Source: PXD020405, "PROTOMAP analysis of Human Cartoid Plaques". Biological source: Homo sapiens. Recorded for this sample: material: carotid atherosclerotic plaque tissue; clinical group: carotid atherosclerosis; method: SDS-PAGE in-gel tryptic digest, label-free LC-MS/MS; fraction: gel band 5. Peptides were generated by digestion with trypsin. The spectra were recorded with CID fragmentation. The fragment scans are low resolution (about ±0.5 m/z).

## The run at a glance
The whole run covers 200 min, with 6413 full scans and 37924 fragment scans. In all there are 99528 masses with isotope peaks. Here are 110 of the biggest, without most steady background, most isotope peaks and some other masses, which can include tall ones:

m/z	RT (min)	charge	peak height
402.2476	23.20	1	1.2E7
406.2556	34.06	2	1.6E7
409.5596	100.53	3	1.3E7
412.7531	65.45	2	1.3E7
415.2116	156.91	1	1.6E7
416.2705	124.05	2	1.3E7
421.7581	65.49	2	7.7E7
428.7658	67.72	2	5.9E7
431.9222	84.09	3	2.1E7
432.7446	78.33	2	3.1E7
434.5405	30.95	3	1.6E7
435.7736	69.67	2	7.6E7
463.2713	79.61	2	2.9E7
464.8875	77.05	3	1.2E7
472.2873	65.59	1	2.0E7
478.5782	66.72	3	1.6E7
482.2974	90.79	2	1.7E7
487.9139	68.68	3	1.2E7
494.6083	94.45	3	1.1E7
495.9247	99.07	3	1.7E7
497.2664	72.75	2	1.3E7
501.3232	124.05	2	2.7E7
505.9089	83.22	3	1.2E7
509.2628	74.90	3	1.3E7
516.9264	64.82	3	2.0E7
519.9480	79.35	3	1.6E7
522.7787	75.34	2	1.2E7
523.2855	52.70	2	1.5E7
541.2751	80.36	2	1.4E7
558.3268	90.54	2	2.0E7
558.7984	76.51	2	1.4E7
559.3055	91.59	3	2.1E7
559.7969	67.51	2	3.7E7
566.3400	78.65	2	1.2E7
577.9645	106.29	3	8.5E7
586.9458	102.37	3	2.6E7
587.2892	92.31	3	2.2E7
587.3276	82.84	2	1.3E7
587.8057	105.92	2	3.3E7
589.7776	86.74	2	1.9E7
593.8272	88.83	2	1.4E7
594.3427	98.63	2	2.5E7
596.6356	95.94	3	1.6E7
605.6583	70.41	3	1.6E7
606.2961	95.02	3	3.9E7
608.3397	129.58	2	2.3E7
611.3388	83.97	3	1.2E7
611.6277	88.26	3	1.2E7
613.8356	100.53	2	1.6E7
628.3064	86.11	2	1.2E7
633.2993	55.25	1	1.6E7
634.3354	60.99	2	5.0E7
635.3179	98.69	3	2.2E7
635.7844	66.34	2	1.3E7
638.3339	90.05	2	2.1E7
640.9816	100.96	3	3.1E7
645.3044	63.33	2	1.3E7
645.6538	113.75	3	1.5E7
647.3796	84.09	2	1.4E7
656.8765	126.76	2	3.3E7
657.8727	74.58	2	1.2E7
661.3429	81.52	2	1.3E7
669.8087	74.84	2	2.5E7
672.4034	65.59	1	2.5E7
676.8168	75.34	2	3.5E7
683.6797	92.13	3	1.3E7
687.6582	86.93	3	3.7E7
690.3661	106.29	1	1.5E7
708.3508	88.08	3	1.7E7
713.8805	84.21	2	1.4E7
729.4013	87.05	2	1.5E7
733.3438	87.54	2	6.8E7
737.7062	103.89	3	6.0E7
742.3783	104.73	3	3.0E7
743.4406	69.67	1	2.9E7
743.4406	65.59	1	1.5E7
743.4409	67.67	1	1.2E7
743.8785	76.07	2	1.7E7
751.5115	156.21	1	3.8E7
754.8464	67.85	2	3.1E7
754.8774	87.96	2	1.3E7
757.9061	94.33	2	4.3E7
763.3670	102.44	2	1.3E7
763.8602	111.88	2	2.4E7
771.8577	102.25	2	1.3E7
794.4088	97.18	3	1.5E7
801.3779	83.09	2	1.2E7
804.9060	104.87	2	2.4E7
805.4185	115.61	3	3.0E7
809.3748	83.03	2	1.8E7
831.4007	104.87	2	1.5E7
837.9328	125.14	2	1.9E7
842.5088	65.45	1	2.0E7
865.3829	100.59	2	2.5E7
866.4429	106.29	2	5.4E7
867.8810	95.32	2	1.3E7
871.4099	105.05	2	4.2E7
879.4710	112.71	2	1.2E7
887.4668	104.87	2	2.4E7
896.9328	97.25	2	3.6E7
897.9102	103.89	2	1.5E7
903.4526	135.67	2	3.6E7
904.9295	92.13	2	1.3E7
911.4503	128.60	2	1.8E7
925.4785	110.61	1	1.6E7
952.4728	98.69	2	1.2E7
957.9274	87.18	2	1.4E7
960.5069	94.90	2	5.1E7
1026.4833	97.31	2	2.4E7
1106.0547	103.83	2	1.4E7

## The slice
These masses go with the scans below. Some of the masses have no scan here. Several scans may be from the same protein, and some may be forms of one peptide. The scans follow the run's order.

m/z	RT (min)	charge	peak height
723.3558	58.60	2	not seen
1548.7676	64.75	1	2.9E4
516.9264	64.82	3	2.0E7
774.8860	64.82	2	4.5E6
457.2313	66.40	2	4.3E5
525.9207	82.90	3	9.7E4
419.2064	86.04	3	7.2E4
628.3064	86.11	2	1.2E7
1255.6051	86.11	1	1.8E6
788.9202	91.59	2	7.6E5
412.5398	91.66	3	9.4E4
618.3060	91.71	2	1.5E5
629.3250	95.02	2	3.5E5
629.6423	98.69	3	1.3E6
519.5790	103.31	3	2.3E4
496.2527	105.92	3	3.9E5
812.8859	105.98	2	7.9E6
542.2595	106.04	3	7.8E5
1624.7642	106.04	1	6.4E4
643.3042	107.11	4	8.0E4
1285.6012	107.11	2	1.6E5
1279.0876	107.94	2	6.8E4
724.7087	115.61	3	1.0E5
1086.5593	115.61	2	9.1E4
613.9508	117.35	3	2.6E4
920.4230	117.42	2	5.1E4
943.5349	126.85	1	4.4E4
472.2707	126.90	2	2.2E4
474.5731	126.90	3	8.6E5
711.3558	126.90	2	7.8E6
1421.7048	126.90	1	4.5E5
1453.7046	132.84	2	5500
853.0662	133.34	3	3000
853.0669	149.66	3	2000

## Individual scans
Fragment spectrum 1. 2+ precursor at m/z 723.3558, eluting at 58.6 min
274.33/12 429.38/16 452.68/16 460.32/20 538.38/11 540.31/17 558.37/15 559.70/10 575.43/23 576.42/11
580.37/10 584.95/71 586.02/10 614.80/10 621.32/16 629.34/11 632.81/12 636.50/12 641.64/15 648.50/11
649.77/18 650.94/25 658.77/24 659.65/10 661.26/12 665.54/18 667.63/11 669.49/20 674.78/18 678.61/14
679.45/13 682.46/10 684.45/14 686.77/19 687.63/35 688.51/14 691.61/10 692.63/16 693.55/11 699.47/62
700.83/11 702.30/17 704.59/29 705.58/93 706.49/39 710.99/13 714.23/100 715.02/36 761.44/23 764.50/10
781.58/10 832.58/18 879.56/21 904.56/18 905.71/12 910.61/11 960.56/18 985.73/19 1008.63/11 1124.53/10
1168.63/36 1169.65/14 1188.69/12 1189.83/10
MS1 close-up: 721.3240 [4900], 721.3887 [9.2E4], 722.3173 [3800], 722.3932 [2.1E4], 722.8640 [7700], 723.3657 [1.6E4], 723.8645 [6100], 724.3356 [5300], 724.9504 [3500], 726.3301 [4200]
What each peak is: 274.33 (y2+ +VR); 460.32 (y4+ +GE); 575.43 (y5+ +D); 761.44 (y6+ +W); 832.58 (y7+ +A); 960.56 (y8+ +Q); 1188.69 (y10+ +EV); 684.45 (b6+); 985.73 (b8+ +WD); 558.37 (y5-NH3+); 714.23 (precursor-H2O++); 576.42 (y5+ iso1); 1189.83 (y10+ iso1)
ID: KQEVQAWDGEVR as its M+1 isotope
Confidence in the match: 45%
Next best: KQ[Deamidated]EVQAWDGEVR, 40%

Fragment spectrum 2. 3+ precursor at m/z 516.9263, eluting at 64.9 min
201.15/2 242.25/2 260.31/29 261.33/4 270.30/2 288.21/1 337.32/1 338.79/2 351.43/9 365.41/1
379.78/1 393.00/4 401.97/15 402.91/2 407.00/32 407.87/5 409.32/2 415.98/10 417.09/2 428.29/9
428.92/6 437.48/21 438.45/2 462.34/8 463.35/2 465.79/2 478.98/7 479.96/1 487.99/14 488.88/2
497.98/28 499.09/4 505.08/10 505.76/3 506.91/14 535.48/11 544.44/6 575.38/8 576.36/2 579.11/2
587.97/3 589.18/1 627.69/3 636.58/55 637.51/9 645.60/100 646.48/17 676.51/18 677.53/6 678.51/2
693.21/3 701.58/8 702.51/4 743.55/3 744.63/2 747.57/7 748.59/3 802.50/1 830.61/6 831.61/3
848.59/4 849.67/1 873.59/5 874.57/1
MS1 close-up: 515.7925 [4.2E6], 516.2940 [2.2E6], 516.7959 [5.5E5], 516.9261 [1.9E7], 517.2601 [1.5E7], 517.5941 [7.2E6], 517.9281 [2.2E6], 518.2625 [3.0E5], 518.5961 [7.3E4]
What each peak is: 260.31 (y2+ +IK); 462.34 (y4+ +SD); 575.38 (y5+ +L); 676.51 (y6+ +T); 338.79 (y6++); 747.57 (y7+ +A); 848.59 (y8+ +T); 351.43 (b5++); 401.97 (b6++ +T); 873.59 (b7+ +A); 437.48 (b7++); 487.99 (b8++ +T); 587.97 (b10++ +LS); 645.60 (b11++ +D); 242.25 (y2-H2O+); 830.61 (y8-H2O+); 415.98 (y8-H2O++); 428.29 (b7-H2O++); 535.48 (b9-H2O++); 636.58 (b11-H2O++); 463.35 (y4+ iso1); 576.36 (y5+ iso1); 677.53 (y6+ iso1); 748.59 (y7+ iso1); 831.61 (y8-H2O+ iso1); 849.67 (y8+ iso1); 874.57 (b7+ iso1)
ID: HRDYETATLSDIK
Confidence in the match: 99%
Next best: none found

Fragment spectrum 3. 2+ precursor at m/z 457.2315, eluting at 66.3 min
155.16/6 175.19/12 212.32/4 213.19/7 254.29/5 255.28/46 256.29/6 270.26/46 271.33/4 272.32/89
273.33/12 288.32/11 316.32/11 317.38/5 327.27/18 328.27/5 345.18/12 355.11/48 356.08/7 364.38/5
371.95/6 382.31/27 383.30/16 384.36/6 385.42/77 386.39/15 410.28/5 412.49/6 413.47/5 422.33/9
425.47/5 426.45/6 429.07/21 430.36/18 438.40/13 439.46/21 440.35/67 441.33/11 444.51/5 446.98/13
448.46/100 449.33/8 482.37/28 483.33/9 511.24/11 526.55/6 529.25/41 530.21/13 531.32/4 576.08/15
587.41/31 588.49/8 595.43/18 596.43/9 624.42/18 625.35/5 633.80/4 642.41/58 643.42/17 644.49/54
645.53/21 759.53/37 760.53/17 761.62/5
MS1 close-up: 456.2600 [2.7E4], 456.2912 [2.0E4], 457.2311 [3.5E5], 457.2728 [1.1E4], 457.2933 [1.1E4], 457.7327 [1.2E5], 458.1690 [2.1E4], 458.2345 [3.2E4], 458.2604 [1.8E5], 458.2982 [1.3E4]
What each peak is: 175.19 (y1+ +R); 272.32 (y2+ +P); 385.42 (y3+ +L); 587.41 (y5+ +MA); 644.49 (y6+ +G); 759.53 (y7+ +D); 429.07 (y8++ +P); 155.16 (b2+ +GP); 270.26 (b3+ +D); 327.27 (b4+ +G); 529.25 (b6+ +MA); 642.41 (b7+ +L); 254.29 (y2-H2O+); 255.28 (y2-NH3+); 511.24 (b6-H2O+); 624.42 (b7-H2O+); 448.46 (precursor-H2O++); 386.39 (y3+ iso1); 530.21 (b6+ iso1); 588.49 (y5+ iso1); 625.35 (b7-H2O+ iso1); 643.42 (b7+ iso1); 645.53 (y6+ iso1); 760.53 (y7+ iso1)
ID: GPDGMALPR
Confidence in the match: 90%
Next best: SPSC[Carbamidomethyl]PLPR, 5%

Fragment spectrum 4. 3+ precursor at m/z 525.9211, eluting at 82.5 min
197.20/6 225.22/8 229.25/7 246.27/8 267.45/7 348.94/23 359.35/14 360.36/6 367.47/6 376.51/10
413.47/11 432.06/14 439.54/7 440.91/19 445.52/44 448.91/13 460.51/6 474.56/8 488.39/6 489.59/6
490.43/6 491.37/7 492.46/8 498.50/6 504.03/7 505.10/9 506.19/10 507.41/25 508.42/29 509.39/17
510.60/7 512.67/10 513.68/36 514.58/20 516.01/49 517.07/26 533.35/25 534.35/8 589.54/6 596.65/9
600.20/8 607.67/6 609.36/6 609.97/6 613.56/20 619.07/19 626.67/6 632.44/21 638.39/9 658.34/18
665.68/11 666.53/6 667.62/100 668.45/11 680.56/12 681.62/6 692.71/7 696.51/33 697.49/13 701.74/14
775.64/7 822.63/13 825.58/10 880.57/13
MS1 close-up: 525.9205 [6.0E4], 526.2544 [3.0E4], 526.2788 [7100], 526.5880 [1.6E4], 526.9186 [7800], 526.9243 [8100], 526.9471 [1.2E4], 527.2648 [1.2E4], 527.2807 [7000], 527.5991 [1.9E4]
What each peak is: 246.27 (y2+ +AR); 359.35 (y3+ +I); 533.35 (y4+ +C[Propionamide]); 267.45 (y4++); 696.51 (y5+ +Y); 348.94 (y5++); 825.58 (y6+ +E); 413.47 (y6++); 448.91 (y7++ +A); 619.07 (y10++ +PDQ); 667.62 (y11++ +P); 680.56 (b6+); 376.51 (b7++ +A); 880.57 (b8+ +E); 440.91 (b8++); 609.36 (b10++ +YC[Propionamide]); 701.74 (b12++ +IA); 229.25 (y2-NH3+); 225.22 (b2-H2O+); 367.47 (b7-H2O++); 432.06 (b8-H2O++); 513.68 (b9-H2O++); 681.62 (b6+ iso1); 697.49 (y5+ iso1)
ID: ELPPDQAEYC[Propionamide]IAR
Confidence in the match: 90%
Next best: none found

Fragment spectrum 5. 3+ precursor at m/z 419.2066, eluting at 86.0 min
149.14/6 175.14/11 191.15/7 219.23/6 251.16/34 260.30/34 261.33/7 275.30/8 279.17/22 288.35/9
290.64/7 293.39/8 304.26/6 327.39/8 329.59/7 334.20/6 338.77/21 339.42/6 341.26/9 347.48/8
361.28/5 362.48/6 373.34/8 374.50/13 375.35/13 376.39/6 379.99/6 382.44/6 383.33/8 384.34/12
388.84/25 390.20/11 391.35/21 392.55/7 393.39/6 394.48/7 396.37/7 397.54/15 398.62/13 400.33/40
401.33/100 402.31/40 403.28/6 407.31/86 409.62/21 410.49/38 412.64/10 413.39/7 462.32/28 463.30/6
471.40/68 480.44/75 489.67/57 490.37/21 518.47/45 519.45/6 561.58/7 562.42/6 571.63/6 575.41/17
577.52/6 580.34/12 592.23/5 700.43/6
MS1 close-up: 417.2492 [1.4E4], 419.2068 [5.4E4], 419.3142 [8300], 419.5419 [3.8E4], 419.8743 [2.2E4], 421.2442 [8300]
Against scan 2, this peptide measures about 293.16 Da lighter. The peaks in common include scan 2's y2+, y4+, y5+ and y6++. Shifted by that mass, divided by the ion's charge: scan 2's b7+ to 580.34 (b5+ here), b7++ to 290.64 (b5++ here), b8++ to 341.26 (b6++ here).
What each peak is: 260.30 (y2+ +IK); 375.35 (y3+ +D); 462.32 (y4+ +S); 575.41 (y5+ +L); 288.35 (y5++); 338.77 (y6++ +T); 374.50 (y7++ +A); 489.67 (y9++ +ET); 279.17 (b2+ +DY); 580.34 (b5+ +ETA); 290.64 (b5++); 341.26 (b6++ +T); 390.20 (b3-H2O+); 388.84 (b7-H2O++); 251.16 (a2+); 463.30 (y4+ iso1)
ID: DYETATLSDIK
Confidence in the match: 99%
Next best: none found

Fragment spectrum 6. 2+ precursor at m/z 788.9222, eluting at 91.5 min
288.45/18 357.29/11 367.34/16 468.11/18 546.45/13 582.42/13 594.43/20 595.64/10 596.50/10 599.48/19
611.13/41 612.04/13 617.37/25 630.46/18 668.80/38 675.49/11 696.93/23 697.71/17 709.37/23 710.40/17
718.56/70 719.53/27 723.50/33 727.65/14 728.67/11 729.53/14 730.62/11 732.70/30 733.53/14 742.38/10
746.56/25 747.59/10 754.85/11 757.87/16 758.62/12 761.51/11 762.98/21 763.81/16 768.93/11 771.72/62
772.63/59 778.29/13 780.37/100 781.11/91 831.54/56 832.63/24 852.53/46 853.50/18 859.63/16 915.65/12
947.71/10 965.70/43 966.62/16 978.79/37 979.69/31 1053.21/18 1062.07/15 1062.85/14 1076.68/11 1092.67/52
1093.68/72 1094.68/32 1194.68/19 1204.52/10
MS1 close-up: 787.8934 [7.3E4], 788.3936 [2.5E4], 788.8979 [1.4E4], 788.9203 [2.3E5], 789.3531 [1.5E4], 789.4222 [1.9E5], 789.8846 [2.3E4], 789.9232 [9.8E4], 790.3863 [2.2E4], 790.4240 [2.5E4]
What each peak is: 288.45 (y2+ +LR); 546.45 (y4+ +EE); 617.37 (y5+ +A); 718.56 (y6+ +T); 831.54 (y7+ +I); 978.79 (y8+ +F); 1092.67 (y9+ +N); 611.13 (y10++ +K); 668.80 (y11++ +D); 696.93 (y12++ +G); 732.70 (y13++ +A); 357.29 (b4+); 599.48 (b6+ +KN); 746.56 (b7+ +F); 859.63 (b8+ +I); 582.42 (b6-NH3+); 729.53 (b7-NH3+); 780.37 (precursor-H2O++); 719.53 (y6+ iso1); 747.59 (b7+ iso1); 832.63 (y7+ iso1)
ID: LAGDKNFITAEELR
Confidence in the match: 99%
Next best: none found

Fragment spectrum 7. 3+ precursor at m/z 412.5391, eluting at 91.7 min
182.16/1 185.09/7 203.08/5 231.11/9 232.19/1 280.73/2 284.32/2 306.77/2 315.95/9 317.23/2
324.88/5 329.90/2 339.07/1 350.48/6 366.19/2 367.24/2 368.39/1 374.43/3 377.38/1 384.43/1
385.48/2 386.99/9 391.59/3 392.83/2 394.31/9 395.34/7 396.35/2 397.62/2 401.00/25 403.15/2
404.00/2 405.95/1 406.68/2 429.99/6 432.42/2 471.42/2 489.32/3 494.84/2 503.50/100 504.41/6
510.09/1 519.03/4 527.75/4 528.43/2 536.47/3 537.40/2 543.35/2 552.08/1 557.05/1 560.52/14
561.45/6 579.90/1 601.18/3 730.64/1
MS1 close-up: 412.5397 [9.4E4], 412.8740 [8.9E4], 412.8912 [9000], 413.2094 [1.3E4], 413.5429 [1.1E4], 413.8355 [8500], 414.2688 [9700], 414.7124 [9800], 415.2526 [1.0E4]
What each peak is: 429.99 (y7++); 503.50 (y8++ +F); 231.11 (b2+ +DD); 527.75 (b9++); 203.08 (a2+); 560.52 (y4+ or y9++)
ID: DDFKGLQHLY
Confidence in the match: 98%
Next best: none found

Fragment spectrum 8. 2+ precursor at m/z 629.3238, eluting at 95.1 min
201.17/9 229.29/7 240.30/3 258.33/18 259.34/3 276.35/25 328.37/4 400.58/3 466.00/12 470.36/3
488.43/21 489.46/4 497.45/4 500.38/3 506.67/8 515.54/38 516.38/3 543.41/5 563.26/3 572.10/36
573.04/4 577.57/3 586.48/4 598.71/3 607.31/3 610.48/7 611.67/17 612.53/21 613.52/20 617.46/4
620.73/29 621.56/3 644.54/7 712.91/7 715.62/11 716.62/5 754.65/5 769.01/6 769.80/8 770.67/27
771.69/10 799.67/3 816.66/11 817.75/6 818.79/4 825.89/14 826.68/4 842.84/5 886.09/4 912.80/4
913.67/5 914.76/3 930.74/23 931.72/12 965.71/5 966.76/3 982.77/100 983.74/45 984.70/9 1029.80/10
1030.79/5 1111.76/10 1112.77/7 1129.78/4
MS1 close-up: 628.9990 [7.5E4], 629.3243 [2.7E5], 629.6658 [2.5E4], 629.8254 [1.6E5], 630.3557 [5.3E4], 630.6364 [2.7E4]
What each peak is: 276.35 (y2+ +EK); 488.43 (y4+ +PD); 644.54 (y5+ +R); 715.62 (y6+ +A); 816.66 (y7+ +T); 930.74 (y8+ +N); 466.00 (y8++); 1029.80 (y9+ +V); 515.54 (y9++); 572.10 (y10++ +I); 229.29 (b2+ +DI); 328.37 (b3+ +V); 543.41 (b5+ +NT); 770.67 (b7+ +AR); 982.77 (b9+ +PD); 1111.76 (b10+ +E); 258.33 (y2-H2O+); 470.36 (y4-H2O+); 799.67 (y7-NH3+); 913.67 (y8-NH3+); 965.71 (b9-NH3+); 620.73 (precursor-H2O++); 489.46 (y4+ iso1); 716.62 (y6+ iso1); 771.69 (b7+ iso1); 817.75 (y7+ iso1); 914.76 (y8-NH3+ iso1); 931.72 (y8+ iso1); 966.76 (b9-NH3+ iso1); 983.74 (b9+ iso1); 1030.79 (y9+ iso1); 1112.77 (b10+ iso1)
ID: DIVNTARPDEK
Confidence in the match: 99%
Next best: none found

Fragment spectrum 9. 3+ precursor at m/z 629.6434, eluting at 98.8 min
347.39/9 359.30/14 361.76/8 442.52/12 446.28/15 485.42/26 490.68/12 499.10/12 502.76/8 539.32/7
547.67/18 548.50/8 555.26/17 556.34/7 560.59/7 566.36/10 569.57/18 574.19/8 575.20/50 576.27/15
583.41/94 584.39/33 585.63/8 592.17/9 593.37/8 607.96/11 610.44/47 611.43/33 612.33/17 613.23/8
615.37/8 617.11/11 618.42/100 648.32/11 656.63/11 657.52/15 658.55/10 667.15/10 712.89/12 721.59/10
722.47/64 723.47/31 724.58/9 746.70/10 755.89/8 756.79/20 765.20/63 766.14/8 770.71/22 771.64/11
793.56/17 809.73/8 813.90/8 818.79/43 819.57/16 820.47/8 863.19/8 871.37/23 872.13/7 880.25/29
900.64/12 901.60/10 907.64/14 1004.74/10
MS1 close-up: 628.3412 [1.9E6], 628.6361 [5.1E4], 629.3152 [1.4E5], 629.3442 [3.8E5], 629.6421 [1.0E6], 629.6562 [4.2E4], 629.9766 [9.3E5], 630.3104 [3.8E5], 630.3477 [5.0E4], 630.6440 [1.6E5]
What each peak is: 347.39 (y3+ +AEK); 446.28 (y4+ +V); 575.20 (y5+ +E); 722.47 (y6+ +F); 361.76 (y6++); 793.56 (y7+ +A); 907.64 (y8+ +N); 1004.74 (y9+ +N[Ammonia-loss]); 502.76 (y9++); 667.15 (y12++ +TNL); 765.20 (y14++ +PV); 880.25 (y16++ +DD); 359.30 (b3+ +KDD); 555.26 (b5+ +PV); 442.52 (b8++ +TNL); 583.41 (b11++ +N[Ammonia-loss]NA); 721.59 (b13++ +FE); 556.34 (b5+ iso1); 576.27 (y5+ iso1); 723.47 (y6+ iso1)
ID: KDDPVTNLN[Ammonia-loss]NAFEVAEK
Confidence in the match: 55%
Next best: KDDPVTNLNN[Ammonia-loss]AFEVAEK, 10%; KDDPVTN[Ammonia-loss]LNNAFEVAEK, 10%

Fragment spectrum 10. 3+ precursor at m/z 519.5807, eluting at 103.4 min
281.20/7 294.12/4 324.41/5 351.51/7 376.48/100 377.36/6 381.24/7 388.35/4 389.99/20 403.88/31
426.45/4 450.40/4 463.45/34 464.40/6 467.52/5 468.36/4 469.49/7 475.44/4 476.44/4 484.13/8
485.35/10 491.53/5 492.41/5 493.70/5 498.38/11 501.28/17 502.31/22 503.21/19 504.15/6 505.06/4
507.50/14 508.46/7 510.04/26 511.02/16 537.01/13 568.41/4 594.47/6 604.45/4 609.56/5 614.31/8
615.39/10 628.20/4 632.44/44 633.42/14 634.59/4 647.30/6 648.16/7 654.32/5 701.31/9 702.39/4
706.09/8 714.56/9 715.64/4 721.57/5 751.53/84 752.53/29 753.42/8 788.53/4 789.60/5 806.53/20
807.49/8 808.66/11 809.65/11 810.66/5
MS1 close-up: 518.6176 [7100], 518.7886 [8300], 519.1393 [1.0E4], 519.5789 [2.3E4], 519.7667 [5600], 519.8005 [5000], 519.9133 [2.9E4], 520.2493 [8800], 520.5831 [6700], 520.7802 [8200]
What each peak is: 450.40 (y4+); 507.50 (y5+ +G); 751.53 (y7+ +PM[Oxidation]); 376.48 (y7++); 463.45 (y8++ +C[Propionamide]); 537.01 (y9++ +F); 594.47 (y10++ +D); 701.31 (y12++ +VN); 485.35 (b5+); 632.44 (b6+ +F); 806.53 (b7+ +C[Propionamide]); 403.88 (b7++); 615.39 (b6-NH3+); 633.42 (b6+ iso1); 752.53 (y7+ iso1); 807.49 (b7+ iso1)
ID: VGVNDFC[Propionamide]PM[Oxidation]GFGVK
Confidence in the match: 90%
Next best: none found

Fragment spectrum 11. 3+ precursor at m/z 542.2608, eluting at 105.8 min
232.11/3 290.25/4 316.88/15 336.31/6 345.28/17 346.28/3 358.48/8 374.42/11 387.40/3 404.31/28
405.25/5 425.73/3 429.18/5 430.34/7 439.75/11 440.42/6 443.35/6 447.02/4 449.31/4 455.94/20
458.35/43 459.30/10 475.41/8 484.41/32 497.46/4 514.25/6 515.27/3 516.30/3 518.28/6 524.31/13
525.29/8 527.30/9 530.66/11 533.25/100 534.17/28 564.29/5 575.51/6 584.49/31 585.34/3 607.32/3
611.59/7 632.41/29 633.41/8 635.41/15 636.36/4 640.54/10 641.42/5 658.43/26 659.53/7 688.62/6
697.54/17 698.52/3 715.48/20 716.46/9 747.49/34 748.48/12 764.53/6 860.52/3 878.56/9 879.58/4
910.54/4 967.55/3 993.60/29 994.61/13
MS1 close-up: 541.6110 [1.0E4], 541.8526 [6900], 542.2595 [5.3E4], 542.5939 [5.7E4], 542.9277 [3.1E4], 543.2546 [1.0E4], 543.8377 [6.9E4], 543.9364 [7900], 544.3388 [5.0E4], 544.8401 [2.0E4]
What each peak is: 290.25 (y2+ +DR); 404.31 (y3+ +N); 533.25 (y4+ +E); 632.41 (y5+ +V); 316.88 (y5++); 747.49 (y6+ +D); 374.42 (y6++); 910.54 (y7+ +Y); 455.94 (y7++); 967.55 (y8+ +G); 484.41 (y8++); 584.49 (y10++ +SL); 697.54 (y12++ +LI); 232.11 (b2+ +AC[Carbamidomethyl]); 345.28 (b3+ +L); 458.35 (b4+ +I); 658.43 (b6+ +SL); 715.48 (b7+ +G); 358.48 (b7++); 878.56 (b8+ +Y); 439.75 (b8++); 993.60 (b9+ +D); 497.46 (b9++); 611.59 (b11++ +VE); 527.30 (b5-H2O+); 640.54 (b6-H2O+); 860.52 (b8-H2O+); 405.25 (y3+ iso1); 459.30 (b4+ iso1); 534.17 (y4+ iso1); 633.41 (y5+ iso1); 641.42 (b6-H2O+ iso1); 716.46 (b7+ iso1); 748.48 (y6+ iso1); 879.58 (b8+ iso1); 994.61 (b9+ iso1)
ID: AC[Carbamidomethyl]LISLGYDVENDR
Confidence in the match: 99%
Next best: none found

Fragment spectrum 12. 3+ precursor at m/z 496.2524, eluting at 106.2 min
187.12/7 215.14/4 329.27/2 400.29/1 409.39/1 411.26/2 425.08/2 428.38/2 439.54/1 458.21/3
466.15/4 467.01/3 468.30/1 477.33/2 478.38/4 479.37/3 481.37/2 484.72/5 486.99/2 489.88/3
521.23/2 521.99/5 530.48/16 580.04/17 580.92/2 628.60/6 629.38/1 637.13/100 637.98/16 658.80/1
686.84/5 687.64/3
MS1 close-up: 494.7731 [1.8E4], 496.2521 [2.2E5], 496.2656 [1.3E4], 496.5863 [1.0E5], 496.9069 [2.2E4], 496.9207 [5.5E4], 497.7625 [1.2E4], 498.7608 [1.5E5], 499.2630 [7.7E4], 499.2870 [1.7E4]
What each peak is: 530.48 (y8++); 580.04 (y9++ +V); 637.13 (y10++ +N); 215.14 (b2+ +N[Deamidated]V); 329.27 (b3+ +N); 428.38 (b4+ +V); 411.26 (b4-NH3+); 187.12 (a2+)
ID: N[Deamidated]VNVQNFHISWK
Confidence in the match: 50%
Next best: NVN[Deamidated]VQNFHISWK, 45%

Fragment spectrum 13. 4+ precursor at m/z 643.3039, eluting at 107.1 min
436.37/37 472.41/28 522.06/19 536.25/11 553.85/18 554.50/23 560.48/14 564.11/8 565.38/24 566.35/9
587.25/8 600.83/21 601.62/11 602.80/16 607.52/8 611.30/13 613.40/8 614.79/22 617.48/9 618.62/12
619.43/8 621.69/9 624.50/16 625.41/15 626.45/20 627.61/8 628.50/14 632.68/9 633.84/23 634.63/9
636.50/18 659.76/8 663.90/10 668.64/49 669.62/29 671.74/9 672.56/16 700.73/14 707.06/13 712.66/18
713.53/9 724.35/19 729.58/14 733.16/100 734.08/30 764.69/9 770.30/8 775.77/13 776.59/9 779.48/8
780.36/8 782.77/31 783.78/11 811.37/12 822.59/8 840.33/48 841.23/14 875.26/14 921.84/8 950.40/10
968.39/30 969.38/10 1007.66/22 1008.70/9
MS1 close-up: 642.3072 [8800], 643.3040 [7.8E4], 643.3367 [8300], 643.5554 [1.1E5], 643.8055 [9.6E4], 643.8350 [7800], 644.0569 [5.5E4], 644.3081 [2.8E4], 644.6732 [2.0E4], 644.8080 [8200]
What each peak is: 436.37 (y3+ +FNR); 565.38 (y4+ +E); 636.50 (y5+ +A); 822.59 (y7+ +GE); 668.64 (y11++); 782.77 (y13++ +VE); 840.33 (y14++ +D); 921.84 (y15++ +Y); 472.41 (b4+); 672.56 (b6+ +SL); 729.58 (b7+ +G); 1007.66 (b9+ +YD); 618.62 (b11++ +VE); 875.26 (b15++); 968.39 (b17++ +GE); 733.16 (y12++ or b13++); 566.35 (y4+ iso1); 1008.70 (b9+ iso1)
ID: AC[Propionamide]LISLGYDVENDRQGEAEFNR
Confidence in the match: 65%
Next best: none found

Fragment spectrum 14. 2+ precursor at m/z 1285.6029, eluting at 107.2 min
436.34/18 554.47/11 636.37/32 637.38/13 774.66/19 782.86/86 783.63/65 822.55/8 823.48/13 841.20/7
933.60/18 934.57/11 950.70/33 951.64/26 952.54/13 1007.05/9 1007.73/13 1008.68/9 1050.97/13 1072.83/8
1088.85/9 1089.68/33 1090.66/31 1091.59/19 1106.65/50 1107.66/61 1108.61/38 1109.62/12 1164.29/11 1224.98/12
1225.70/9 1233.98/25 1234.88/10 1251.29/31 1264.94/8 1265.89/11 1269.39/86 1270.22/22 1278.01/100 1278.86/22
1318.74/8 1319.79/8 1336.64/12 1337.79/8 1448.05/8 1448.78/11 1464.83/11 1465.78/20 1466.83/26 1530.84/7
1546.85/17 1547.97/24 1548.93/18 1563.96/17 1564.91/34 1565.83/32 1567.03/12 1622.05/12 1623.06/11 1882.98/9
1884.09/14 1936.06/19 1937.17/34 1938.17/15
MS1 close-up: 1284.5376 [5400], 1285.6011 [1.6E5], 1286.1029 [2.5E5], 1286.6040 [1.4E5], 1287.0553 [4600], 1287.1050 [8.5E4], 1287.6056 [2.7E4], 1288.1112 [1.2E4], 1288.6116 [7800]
What each peak is: 436.34 (y3+ +FNR); 636.37 (y5+ +AE); 822.55 (y7+ +GE); 950.70 (y8+ +Q); 1563.96 (y13+); 782.86 (y13++); 1007.73 (b9+); 933.60 (y8-NH3+); 1318.74 (y11-NH3+); 1546.85 (y13-NH3+); 1106.65 (y9+ or b10+); 1464.83 (b13+ or y12+); 637.38 (y5+ iso1); 934.57 (y8-NH3+ iso1); 1008.68 (b9+ iso1); 1319.79 (y11-NH3+ iso1)
ID: AC[Propionamide]LISLGYDVENDRQGEAEFNR
Confidence in the match: 35%
Next best: none found

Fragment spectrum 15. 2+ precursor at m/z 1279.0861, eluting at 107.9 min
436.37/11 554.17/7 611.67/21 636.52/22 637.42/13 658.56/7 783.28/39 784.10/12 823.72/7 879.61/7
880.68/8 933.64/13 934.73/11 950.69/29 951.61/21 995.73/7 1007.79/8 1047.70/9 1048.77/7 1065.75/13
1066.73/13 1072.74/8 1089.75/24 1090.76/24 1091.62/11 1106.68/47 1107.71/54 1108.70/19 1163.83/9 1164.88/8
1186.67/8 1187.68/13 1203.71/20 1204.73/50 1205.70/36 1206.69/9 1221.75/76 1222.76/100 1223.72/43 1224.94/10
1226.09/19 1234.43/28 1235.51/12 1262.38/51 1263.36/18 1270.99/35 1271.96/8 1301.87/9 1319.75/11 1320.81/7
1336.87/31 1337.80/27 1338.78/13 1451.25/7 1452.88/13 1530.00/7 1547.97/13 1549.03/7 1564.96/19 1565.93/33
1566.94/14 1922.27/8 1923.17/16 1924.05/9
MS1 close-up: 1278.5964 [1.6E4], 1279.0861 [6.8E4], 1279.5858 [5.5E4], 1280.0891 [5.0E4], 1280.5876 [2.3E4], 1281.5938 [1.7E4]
What each peak is: 436.37 (y3+ +FNR); 636.52 (y5+ +AE); 951.61 (y8+ +Q[Deamidated]GE); 1107.71 (y9+ +R); 1222.76 (y10+ +D); 1336.87 (y11+ +N); 1564.96 (y13+ +VE); 783.28 (y13++); 950.69 (y16++ +GYD); 1163.83 (y20++); 658.56 (b6+); 1221.75 (b11+); 933.64 (y8-H2O+); 1089.75 (y9-H2O+); 1090.76 (y9-NH3+); 1319.75 (y11-NH3+); 1203.71 (b11-H2O+); 1091.62 (y9-NH3+ iso1); 1108.70 (y9+ iso1); 1223.72 (y10+ iso1); 1320.81 (y11-NH3+ iso1); 1337.80 (y11+ iso1)
ID: AC[Carbamidomethyl]LISLGYDVENDRQ[Deamidated]GEAEFNR
Confidence in the match: 30%
Next best: AC[Carbamidomethyl]LISLGYDVEN[Deamidated]DRQGEAEFNR, 25%; AC[Carbamidomethyl]LISLGYDVENDRQGEAEFN[Deamidated]R, 25%

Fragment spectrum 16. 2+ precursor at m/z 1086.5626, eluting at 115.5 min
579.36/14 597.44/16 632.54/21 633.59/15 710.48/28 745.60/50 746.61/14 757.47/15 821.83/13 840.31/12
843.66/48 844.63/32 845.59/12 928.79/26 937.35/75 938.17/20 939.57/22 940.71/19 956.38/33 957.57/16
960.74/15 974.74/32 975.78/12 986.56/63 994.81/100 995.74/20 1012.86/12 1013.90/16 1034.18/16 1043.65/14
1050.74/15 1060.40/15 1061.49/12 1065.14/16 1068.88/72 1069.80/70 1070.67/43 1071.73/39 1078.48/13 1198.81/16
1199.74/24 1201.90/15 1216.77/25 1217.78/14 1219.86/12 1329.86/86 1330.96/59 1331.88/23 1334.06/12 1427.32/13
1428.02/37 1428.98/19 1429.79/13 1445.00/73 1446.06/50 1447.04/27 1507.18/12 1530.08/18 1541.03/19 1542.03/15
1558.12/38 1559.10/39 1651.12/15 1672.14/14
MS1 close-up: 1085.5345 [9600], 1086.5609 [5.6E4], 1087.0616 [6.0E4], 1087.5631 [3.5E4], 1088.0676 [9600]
What each peak is: 632.54 (y5+); 745.60 (y6+ +I); 974.74 (y8+ +ND); 1216.77 (y10+ +QN); 1329.86 (y11+ +L); 1445.00 (y12+ +D); 1558.12 (y13+ +L); 937.35 (y16++ +TTL); 994.81 (y17++ +D); 843.66 (b8+); 1198.81 (b11+ +LQN); 1428.02 (b13+ +ND); 1541.03 (b14+ +I); 1013.90 (b18++); 1199.74 (y10-NH3+); 597.44 (b6-H2O+); 710.48 (b7-H2O+); 746.61 (y6+ iso1); 844.63 (b8+ iso1); 975.78 (y8+ iso1); 1217.78 (y10+ iso1); 1330.96 (y11+ iso1); 1428.98 (b13+ iso1); 1446.06 (y12+ iso1); 1542.03 (b14+ iso1); 1559.10 (y13+ iso1)
ID: SPDTTLLDLQNNDISELRK
Confidence in the match: 99%
Next best: none found

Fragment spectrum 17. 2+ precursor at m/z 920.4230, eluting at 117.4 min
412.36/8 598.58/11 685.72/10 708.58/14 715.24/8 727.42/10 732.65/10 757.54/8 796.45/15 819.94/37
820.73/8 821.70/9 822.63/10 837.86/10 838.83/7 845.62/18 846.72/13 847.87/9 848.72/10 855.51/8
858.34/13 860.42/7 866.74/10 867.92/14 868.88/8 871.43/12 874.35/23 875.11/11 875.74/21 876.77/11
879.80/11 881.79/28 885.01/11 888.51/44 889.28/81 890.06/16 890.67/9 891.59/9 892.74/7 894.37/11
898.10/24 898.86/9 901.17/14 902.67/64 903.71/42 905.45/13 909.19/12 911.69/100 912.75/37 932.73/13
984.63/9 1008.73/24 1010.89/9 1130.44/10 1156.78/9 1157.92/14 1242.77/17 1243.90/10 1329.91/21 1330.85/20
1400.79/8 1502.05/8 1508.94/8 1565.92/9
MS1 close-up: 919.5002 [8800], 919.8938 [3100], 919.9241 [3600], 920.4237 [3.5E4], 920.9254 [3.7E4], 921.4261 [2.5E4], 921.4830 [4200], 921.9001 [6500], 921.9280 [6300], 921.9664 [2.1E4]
What each peak is: 708.58 (y7+); 845.62 (y8+ +H); 1008.73 (y9+ +Y); 1242.77 (y11+ +SF); 1329.91 (y12+ +S); 715.24 (y13++ +V); 412.36 (b3+ +M[Oxidation]TY); 598.58 (b5+ +VS); 1565.92 (b14+); 911.69 (precursor-H2O++); 1243.90 (y11+ iso1); 1330.85 (y12+ iso1)
ID: M[Oxidation]TYVSSFYHAFSGAQK
Confidence in the match: 99%
Next best: none found

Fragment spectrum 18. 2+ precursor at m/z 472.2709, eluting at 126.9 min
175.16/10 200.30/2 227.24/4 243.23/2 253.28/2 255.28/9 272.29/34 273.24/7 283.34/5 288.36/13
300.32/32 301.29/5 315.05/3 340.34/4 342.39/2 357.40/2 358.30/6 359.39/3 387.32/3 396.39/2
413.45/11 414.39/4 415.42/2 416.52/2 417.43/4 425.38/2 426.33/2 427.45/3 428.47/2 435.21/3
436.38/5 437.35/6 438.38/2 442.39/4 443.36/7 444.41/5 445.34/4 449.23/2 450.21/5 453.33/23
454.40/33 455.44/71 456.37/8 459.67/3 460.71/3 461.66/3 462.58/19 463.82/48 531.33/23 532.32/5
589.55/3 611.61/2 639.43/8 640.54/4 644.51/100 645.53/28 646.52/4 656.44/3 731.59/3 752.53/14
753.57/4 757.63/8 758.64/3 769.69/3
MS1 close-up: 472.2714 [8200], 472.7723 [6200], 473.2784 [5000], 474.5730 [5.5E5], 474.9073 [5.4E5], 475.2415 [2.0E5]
What each peak is: 175.16 (y1+ +R); 288.36 (y2+ +I); 417.43 (y3+ +E); 531.33 (y4+ +N); 644.51 (y5+ +L); 757.63 (y6+ +L); 300.32 (b2+ +WL); 413.45 (b3+ +L); 656.44 (b5+ +NE); 769.69 (b6+ +I); 639.43 (b5-NH3+); 752.53 (b6-NH3+); 272.29 (a2+); 414.39 (b3+ iso1); 532.32 (y4+ iso1); 640.54 (b5-NH3+ iso1); 645.53 (y5+ iso1); 753.57 (b6-NH3+ iso1); 758.64 (y6+ iso1)
ID: WLLNEIR
Confidence in the match: 99%
Next best: none found

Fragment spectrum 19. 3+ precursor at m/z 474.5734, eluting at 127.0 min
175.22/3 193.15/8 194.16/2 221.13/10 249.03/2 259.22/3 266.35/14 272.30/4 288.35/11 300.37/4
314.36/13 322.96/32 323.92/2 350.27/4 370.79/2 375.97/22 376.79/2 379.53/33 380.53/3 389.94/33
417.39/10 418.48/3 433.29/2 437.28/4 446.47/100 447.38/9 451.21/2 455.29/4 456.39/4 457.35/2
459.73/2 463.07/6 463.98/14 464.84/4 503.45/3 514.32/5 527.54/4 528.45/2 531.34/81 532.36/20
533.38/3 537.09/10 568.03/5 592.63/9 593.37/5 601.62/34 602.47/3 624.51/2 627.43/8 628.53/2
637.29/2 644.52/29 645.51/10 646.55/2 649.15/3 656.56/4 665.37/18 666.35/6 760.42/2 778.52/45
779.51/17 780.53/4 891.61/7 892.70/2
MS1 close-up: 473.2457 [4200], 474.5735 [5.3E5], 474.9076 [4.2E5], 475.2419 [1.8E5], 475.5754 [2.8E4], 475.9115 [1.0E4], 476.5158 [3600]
Against scan 18, the neutral mass is about 478.17 Da heavier. The two peak together, so the shorter may have broken off the longer in the ion source. Shared peaks include that scan's y1+, y2+, y3+, y4+ and y5+. Shifted by that mass: scan 18's b2+ to 778.52 (b6+ here), b3+ to 891.61 (b7+ here).
What each peak is: 175.22 (y1+ +R); 288.35 (y2+ +I); 417.39 (y3+ +E); 531.34 (y4+ +N); 266.35 (y4++); 644.52 (y5+ +L); 322.96 (y5++); 379.53 (y6++ +L); 537.09 (y8++ +EW); 601.62 (y9++ +E); 221.13 (b2+ +GY); 350.27 (b3+ +E); 665.37 (b5+ +EW); 778.52 (b6+ +L); 389.94 (b6++); 891.61 (b7+ +L); 446.47 (b7++); 503.45 (b8++ +N); 568.03 (b9++ +E); 624.51 (b10++ +I); 627.43 (y5-NH3+); 592.63 (y9-H2O++); 193.15 (a2+); 418.48 (y3+ iso1); 532.36 (y4+ iso1); 628.53 (y5-NH3+ iso1); 645.51 (y5+ iso1); 666.35 (b5+ iso1); 779.51 (b6+ iso1); 892.70 (b7+ iso1)
ID: GYEEWLLNEIR
Confidence in the match: 99%
Next best: none found

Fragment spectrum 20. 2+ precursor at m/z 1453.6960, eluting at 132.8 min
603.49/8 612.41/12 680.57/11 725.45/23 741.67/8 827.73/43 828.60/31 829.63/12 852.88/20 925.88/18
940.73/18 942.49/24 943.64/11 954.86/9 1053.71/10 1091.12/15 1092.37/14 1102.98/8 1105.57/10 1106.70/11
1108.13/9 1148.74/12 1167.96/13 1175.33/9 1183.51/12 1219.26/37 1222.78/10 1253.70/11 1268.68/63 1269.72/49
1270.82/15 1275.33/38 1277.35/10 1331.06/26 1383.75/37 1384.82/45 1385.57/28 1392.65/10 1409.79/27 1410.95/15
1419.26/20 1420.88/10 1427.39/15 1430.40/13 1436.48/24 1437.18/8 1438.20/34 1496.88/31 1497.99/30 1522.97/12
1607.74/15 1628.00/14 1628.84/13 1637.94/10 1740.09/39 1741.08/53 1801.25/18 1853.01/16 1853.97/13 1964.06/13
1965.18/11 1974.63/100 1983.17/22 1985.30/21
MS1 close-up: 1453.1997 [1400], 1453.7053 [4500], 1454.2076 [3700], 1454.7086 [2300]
What each peak is: 741.67 (y6+); 1106.70 (y9+ +YDS); 1384.82 (y11+ +DY); 1741.08 (y14+ +NEL); 1983.17 (y16+ +EL); 1219.26 (y21++); 612.41 (b6+); 725.45 (b7+ +I); 1053.71 (b10+ +AQE); 1409.79 (b13+ +LNE); 1522.97 (b14+ +L); 1637.94 (b15+ +D); 1801.25 (b16+ +Y); 1964.06 (b17+ +Y); 1410.95 (b13+ iso1); 1965.18 (b17+ iso1)
ID: VEQIAAIAQELNELDYYDSHN[Deamidated]VNTR
Confidence in the match: 40%
Next best: VEQIAAIAQELNELDYYDSHNVN[Deamidated]TR, 35%; VEQIAAIAQELNELDYYDSHNVNTR as its M+1 isotope, 10%

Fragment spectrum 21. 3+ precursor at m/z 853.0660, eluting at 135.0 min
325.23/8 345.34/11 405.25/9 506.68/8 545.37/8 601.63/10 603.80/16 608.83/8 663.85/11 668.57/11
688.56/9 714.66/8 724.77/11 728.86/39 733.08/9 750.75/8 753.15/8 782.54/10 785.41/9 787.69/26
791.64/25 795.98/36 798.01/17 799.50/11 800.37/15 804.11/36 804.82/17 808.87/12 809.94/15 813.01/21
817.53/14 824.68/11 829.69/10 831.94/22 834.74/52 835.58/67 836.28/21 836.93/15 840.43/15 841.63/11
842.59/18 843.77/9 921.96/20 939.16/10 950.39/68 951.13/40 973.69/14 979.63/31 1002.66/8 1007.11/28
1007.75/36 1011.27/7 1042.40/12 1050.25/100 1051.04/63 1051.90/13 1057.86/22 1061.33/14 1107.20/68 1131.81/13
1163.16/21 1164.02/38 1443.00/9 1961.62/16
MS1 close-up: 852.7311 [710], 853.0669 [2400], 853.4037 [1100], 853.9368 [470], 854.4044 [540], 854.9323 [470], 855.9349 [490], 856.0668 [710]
What each peak is: 840.43 (y14++); 921.96 (y15++ +Y); 950.39 (y16++ +G); 1007.11 (y17++ +L); 1050.25 (y18++ +S); 1107.20 (y19++ +I); 1164.02 (y20++ +L); 829.69 (y21+++ +C[Carbamidomethyl]); 345.34 (b3+ +AC[Carbamidomethyl]L); 545.37 (b5+ +IS); 804.11 (b14++); 1061.33 (b19++); 608.83 (y15-H2O+++); 668.57 (b12++ or y11++)
ID: AC[Carbamidomethyl]LISLGYDVENDRQGEAEFN[Deamidated]R
Confidence in the match: 40%
Next best: AC[Carbamidomethyl]LISLGYDVENDRQ[Deamidated]GEAEFNR, 30%; AC[Carbamidomethyl]LISLGYDVEN[Deamidated]DRQGEAEFNR, 20%

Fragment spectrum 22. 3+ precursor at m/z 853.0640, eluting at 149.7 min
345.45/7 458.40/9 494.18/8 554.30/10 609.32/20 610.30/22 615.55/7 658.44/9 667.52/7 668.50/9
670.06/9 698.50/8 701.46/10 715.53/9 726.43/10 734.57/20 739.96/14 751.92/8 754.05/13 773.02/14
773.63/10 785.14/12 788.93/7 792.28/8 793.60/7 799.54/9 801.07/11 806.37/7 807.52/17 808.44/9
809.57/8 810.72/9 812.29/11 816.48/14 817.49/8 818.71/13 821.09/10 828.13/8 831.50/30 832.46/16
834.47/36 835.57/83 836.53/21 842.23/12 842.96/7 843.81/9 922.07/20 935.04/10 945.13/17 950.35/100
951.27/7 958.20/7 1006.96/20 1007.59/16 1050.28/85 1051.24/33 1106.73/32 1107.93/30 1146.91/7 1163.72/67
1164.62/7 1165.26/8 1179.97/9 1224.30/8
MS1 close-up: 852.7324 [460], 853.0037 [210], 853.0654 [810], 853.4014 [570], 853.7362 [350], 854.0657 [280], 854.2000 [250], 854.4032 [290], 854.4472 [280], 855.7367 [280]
What each peak is: 554.30 (y9++); 922.07 (y15++); 950.35 (y16++ +G); 1006.96 (y17++ +L); 1050.28 (y18++ +S); 1106.73 (y19++ +I); 1163.72 (y20++ +L); 458.40 (b4+); 658.44 (b6+ +SL); 715.53 (b7+ +G); 668.50 (b12++); 806.37 (y7-NH3+)
ID: AC[Carbamidomethyl]LISLGYDVENDRQGEAEFN[Deamidated]R
Confidence in the match: 35%
Next best: none found

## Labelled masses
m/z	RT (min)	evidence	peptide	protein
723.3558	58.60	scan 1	KQEVQAWDGEVR as its M+1 isotope (uncertain)	USP5
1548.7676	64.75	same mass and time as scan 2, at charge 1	HRDYETATLSDIK	ACTN4
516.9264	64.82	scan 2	HRDYETATLSDIK	ACTN4
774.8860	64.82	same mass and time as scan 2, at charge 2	HRDYETATLSDIK	ACTN4
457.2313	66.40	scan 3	GPDGMALPR	-
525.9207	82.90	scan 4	ELPPDQAEYC[Propionamide]IAR	ACTN4 (or a close relative)
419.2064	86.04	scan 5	DYETATLSDIK	ACTN4
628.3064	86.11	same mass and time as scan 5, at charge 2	DYETATLSDIK	ACTN4
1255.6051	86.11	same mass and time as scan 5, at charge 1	DYETATLSDIK	ACTN4
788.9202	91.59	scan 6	LAGDKNFITAEELR	ACTN4
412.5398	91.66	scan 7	DDFKGLQHLY	BGN
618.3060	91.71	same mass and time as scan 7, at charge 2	DDFKGLQHLY	BGN
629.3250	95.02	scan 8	DIVNTARPDEK	ACTN4
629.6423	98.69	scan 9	KDDPVTNLN[Ammonia-loss]NAFEVAEK (uncertain)	ACTN4, if the peptide is right
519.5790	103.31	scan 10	VGVNDFC[Propionamide]PM[Oxidation]GFGVK	BGN
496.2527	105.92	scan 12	N[Deamidated]VNVQNFHISWK (site uncertain)	ACTN4
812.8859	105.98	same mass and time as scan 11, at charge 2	AC[Carbamidomethyl]LISLGYDVENDR	ACTN4
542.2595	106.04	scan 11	AC[Carbamidomethyl]LISLGYDVENDR	ACTN4
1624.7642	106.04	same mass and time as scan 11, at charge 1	AC[Carbamidomethyl]LISLGYDVENDR	ACTN4
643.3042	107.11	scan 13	AC[Propionamide]LISLGYDVENDRQGEAEFNR (uncertain)	ACTN4, if the peptide is right
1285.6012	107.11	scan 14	AC[Propionamide]LISLGYDVENDRQGEAEFNR (only a guess)	ACTN4, if the peptide is right
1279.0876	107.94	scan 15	AC[Carbamidomethyl]LISLGYDVENDRQ[Deamidated]GEAEFNR (only a guess)	ACTN4, if the peptide is right
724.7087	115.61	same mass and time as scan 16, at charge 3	SPDTTLLDLQNNDISELRK	BGN
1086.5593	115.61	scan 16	SPDTTLLDLQNNDISELRK	BGN
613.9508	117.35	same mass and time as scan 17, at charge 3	M[Oxidation]TYVSSFYHAFSGAQK	ACTN4 (or a close relative)
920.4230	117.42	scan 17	M[Oxidation]TYVSSFYHAFSGAQK	ACTN4 (or a close relative)
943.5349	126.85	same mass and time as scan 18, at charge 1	WLLNEIR	ACTN4 (or a close relative)
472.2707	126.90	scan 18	WLLNEIR	ACTN4 (or a close relative)
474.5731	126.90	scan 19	GYEEWLLNEIR	ACTN4 (or a close relative)
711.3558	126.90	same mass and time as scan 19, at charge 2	GYEEWLLNEIR	ACTN4 (or a close relative)
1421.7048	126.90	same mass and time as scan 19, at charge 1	GYEEWLLNEIR	ACTN4 (or a close relative)
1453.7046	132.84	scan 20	VEQIAAIAQELNELDYYDSHN[Deamidated]VNTR (modification uncertain)	ACTN4
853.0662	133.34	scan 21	AC[Carbamidomethyl]LISLGYDVENDRQGEAEFN[Deamidated]R (site uncertain)	ACTN4
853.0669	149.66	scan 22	AC[Carbamidomethyl]LISLGYDVENDRQGEAEFN[Deamidated]R (only a guess)	ACTN4, if the peptide is right

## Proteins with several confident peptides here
- Scans 2, 4, 5, 6, 8, 11, 12, 17, 18, 19, 20 and 21: 12 peptides of Alpha-actinin-4 (ACTN4, O43707). These scans cover residues 182-193, 245-255, 258-273, 396-406, 438-450, 470-494, 792-813, 855-868 and 870-882 of its 911 residues. 4 of the peptides could also come from a close relative. Scans 9, 13, 14, 15 and 22 may belong here too.
- Scans 7, 10 and 16: 3 peptides of Biglycan (BGN, P21810). These scans cover residues 89-117 and 315-328 of its 368 residues.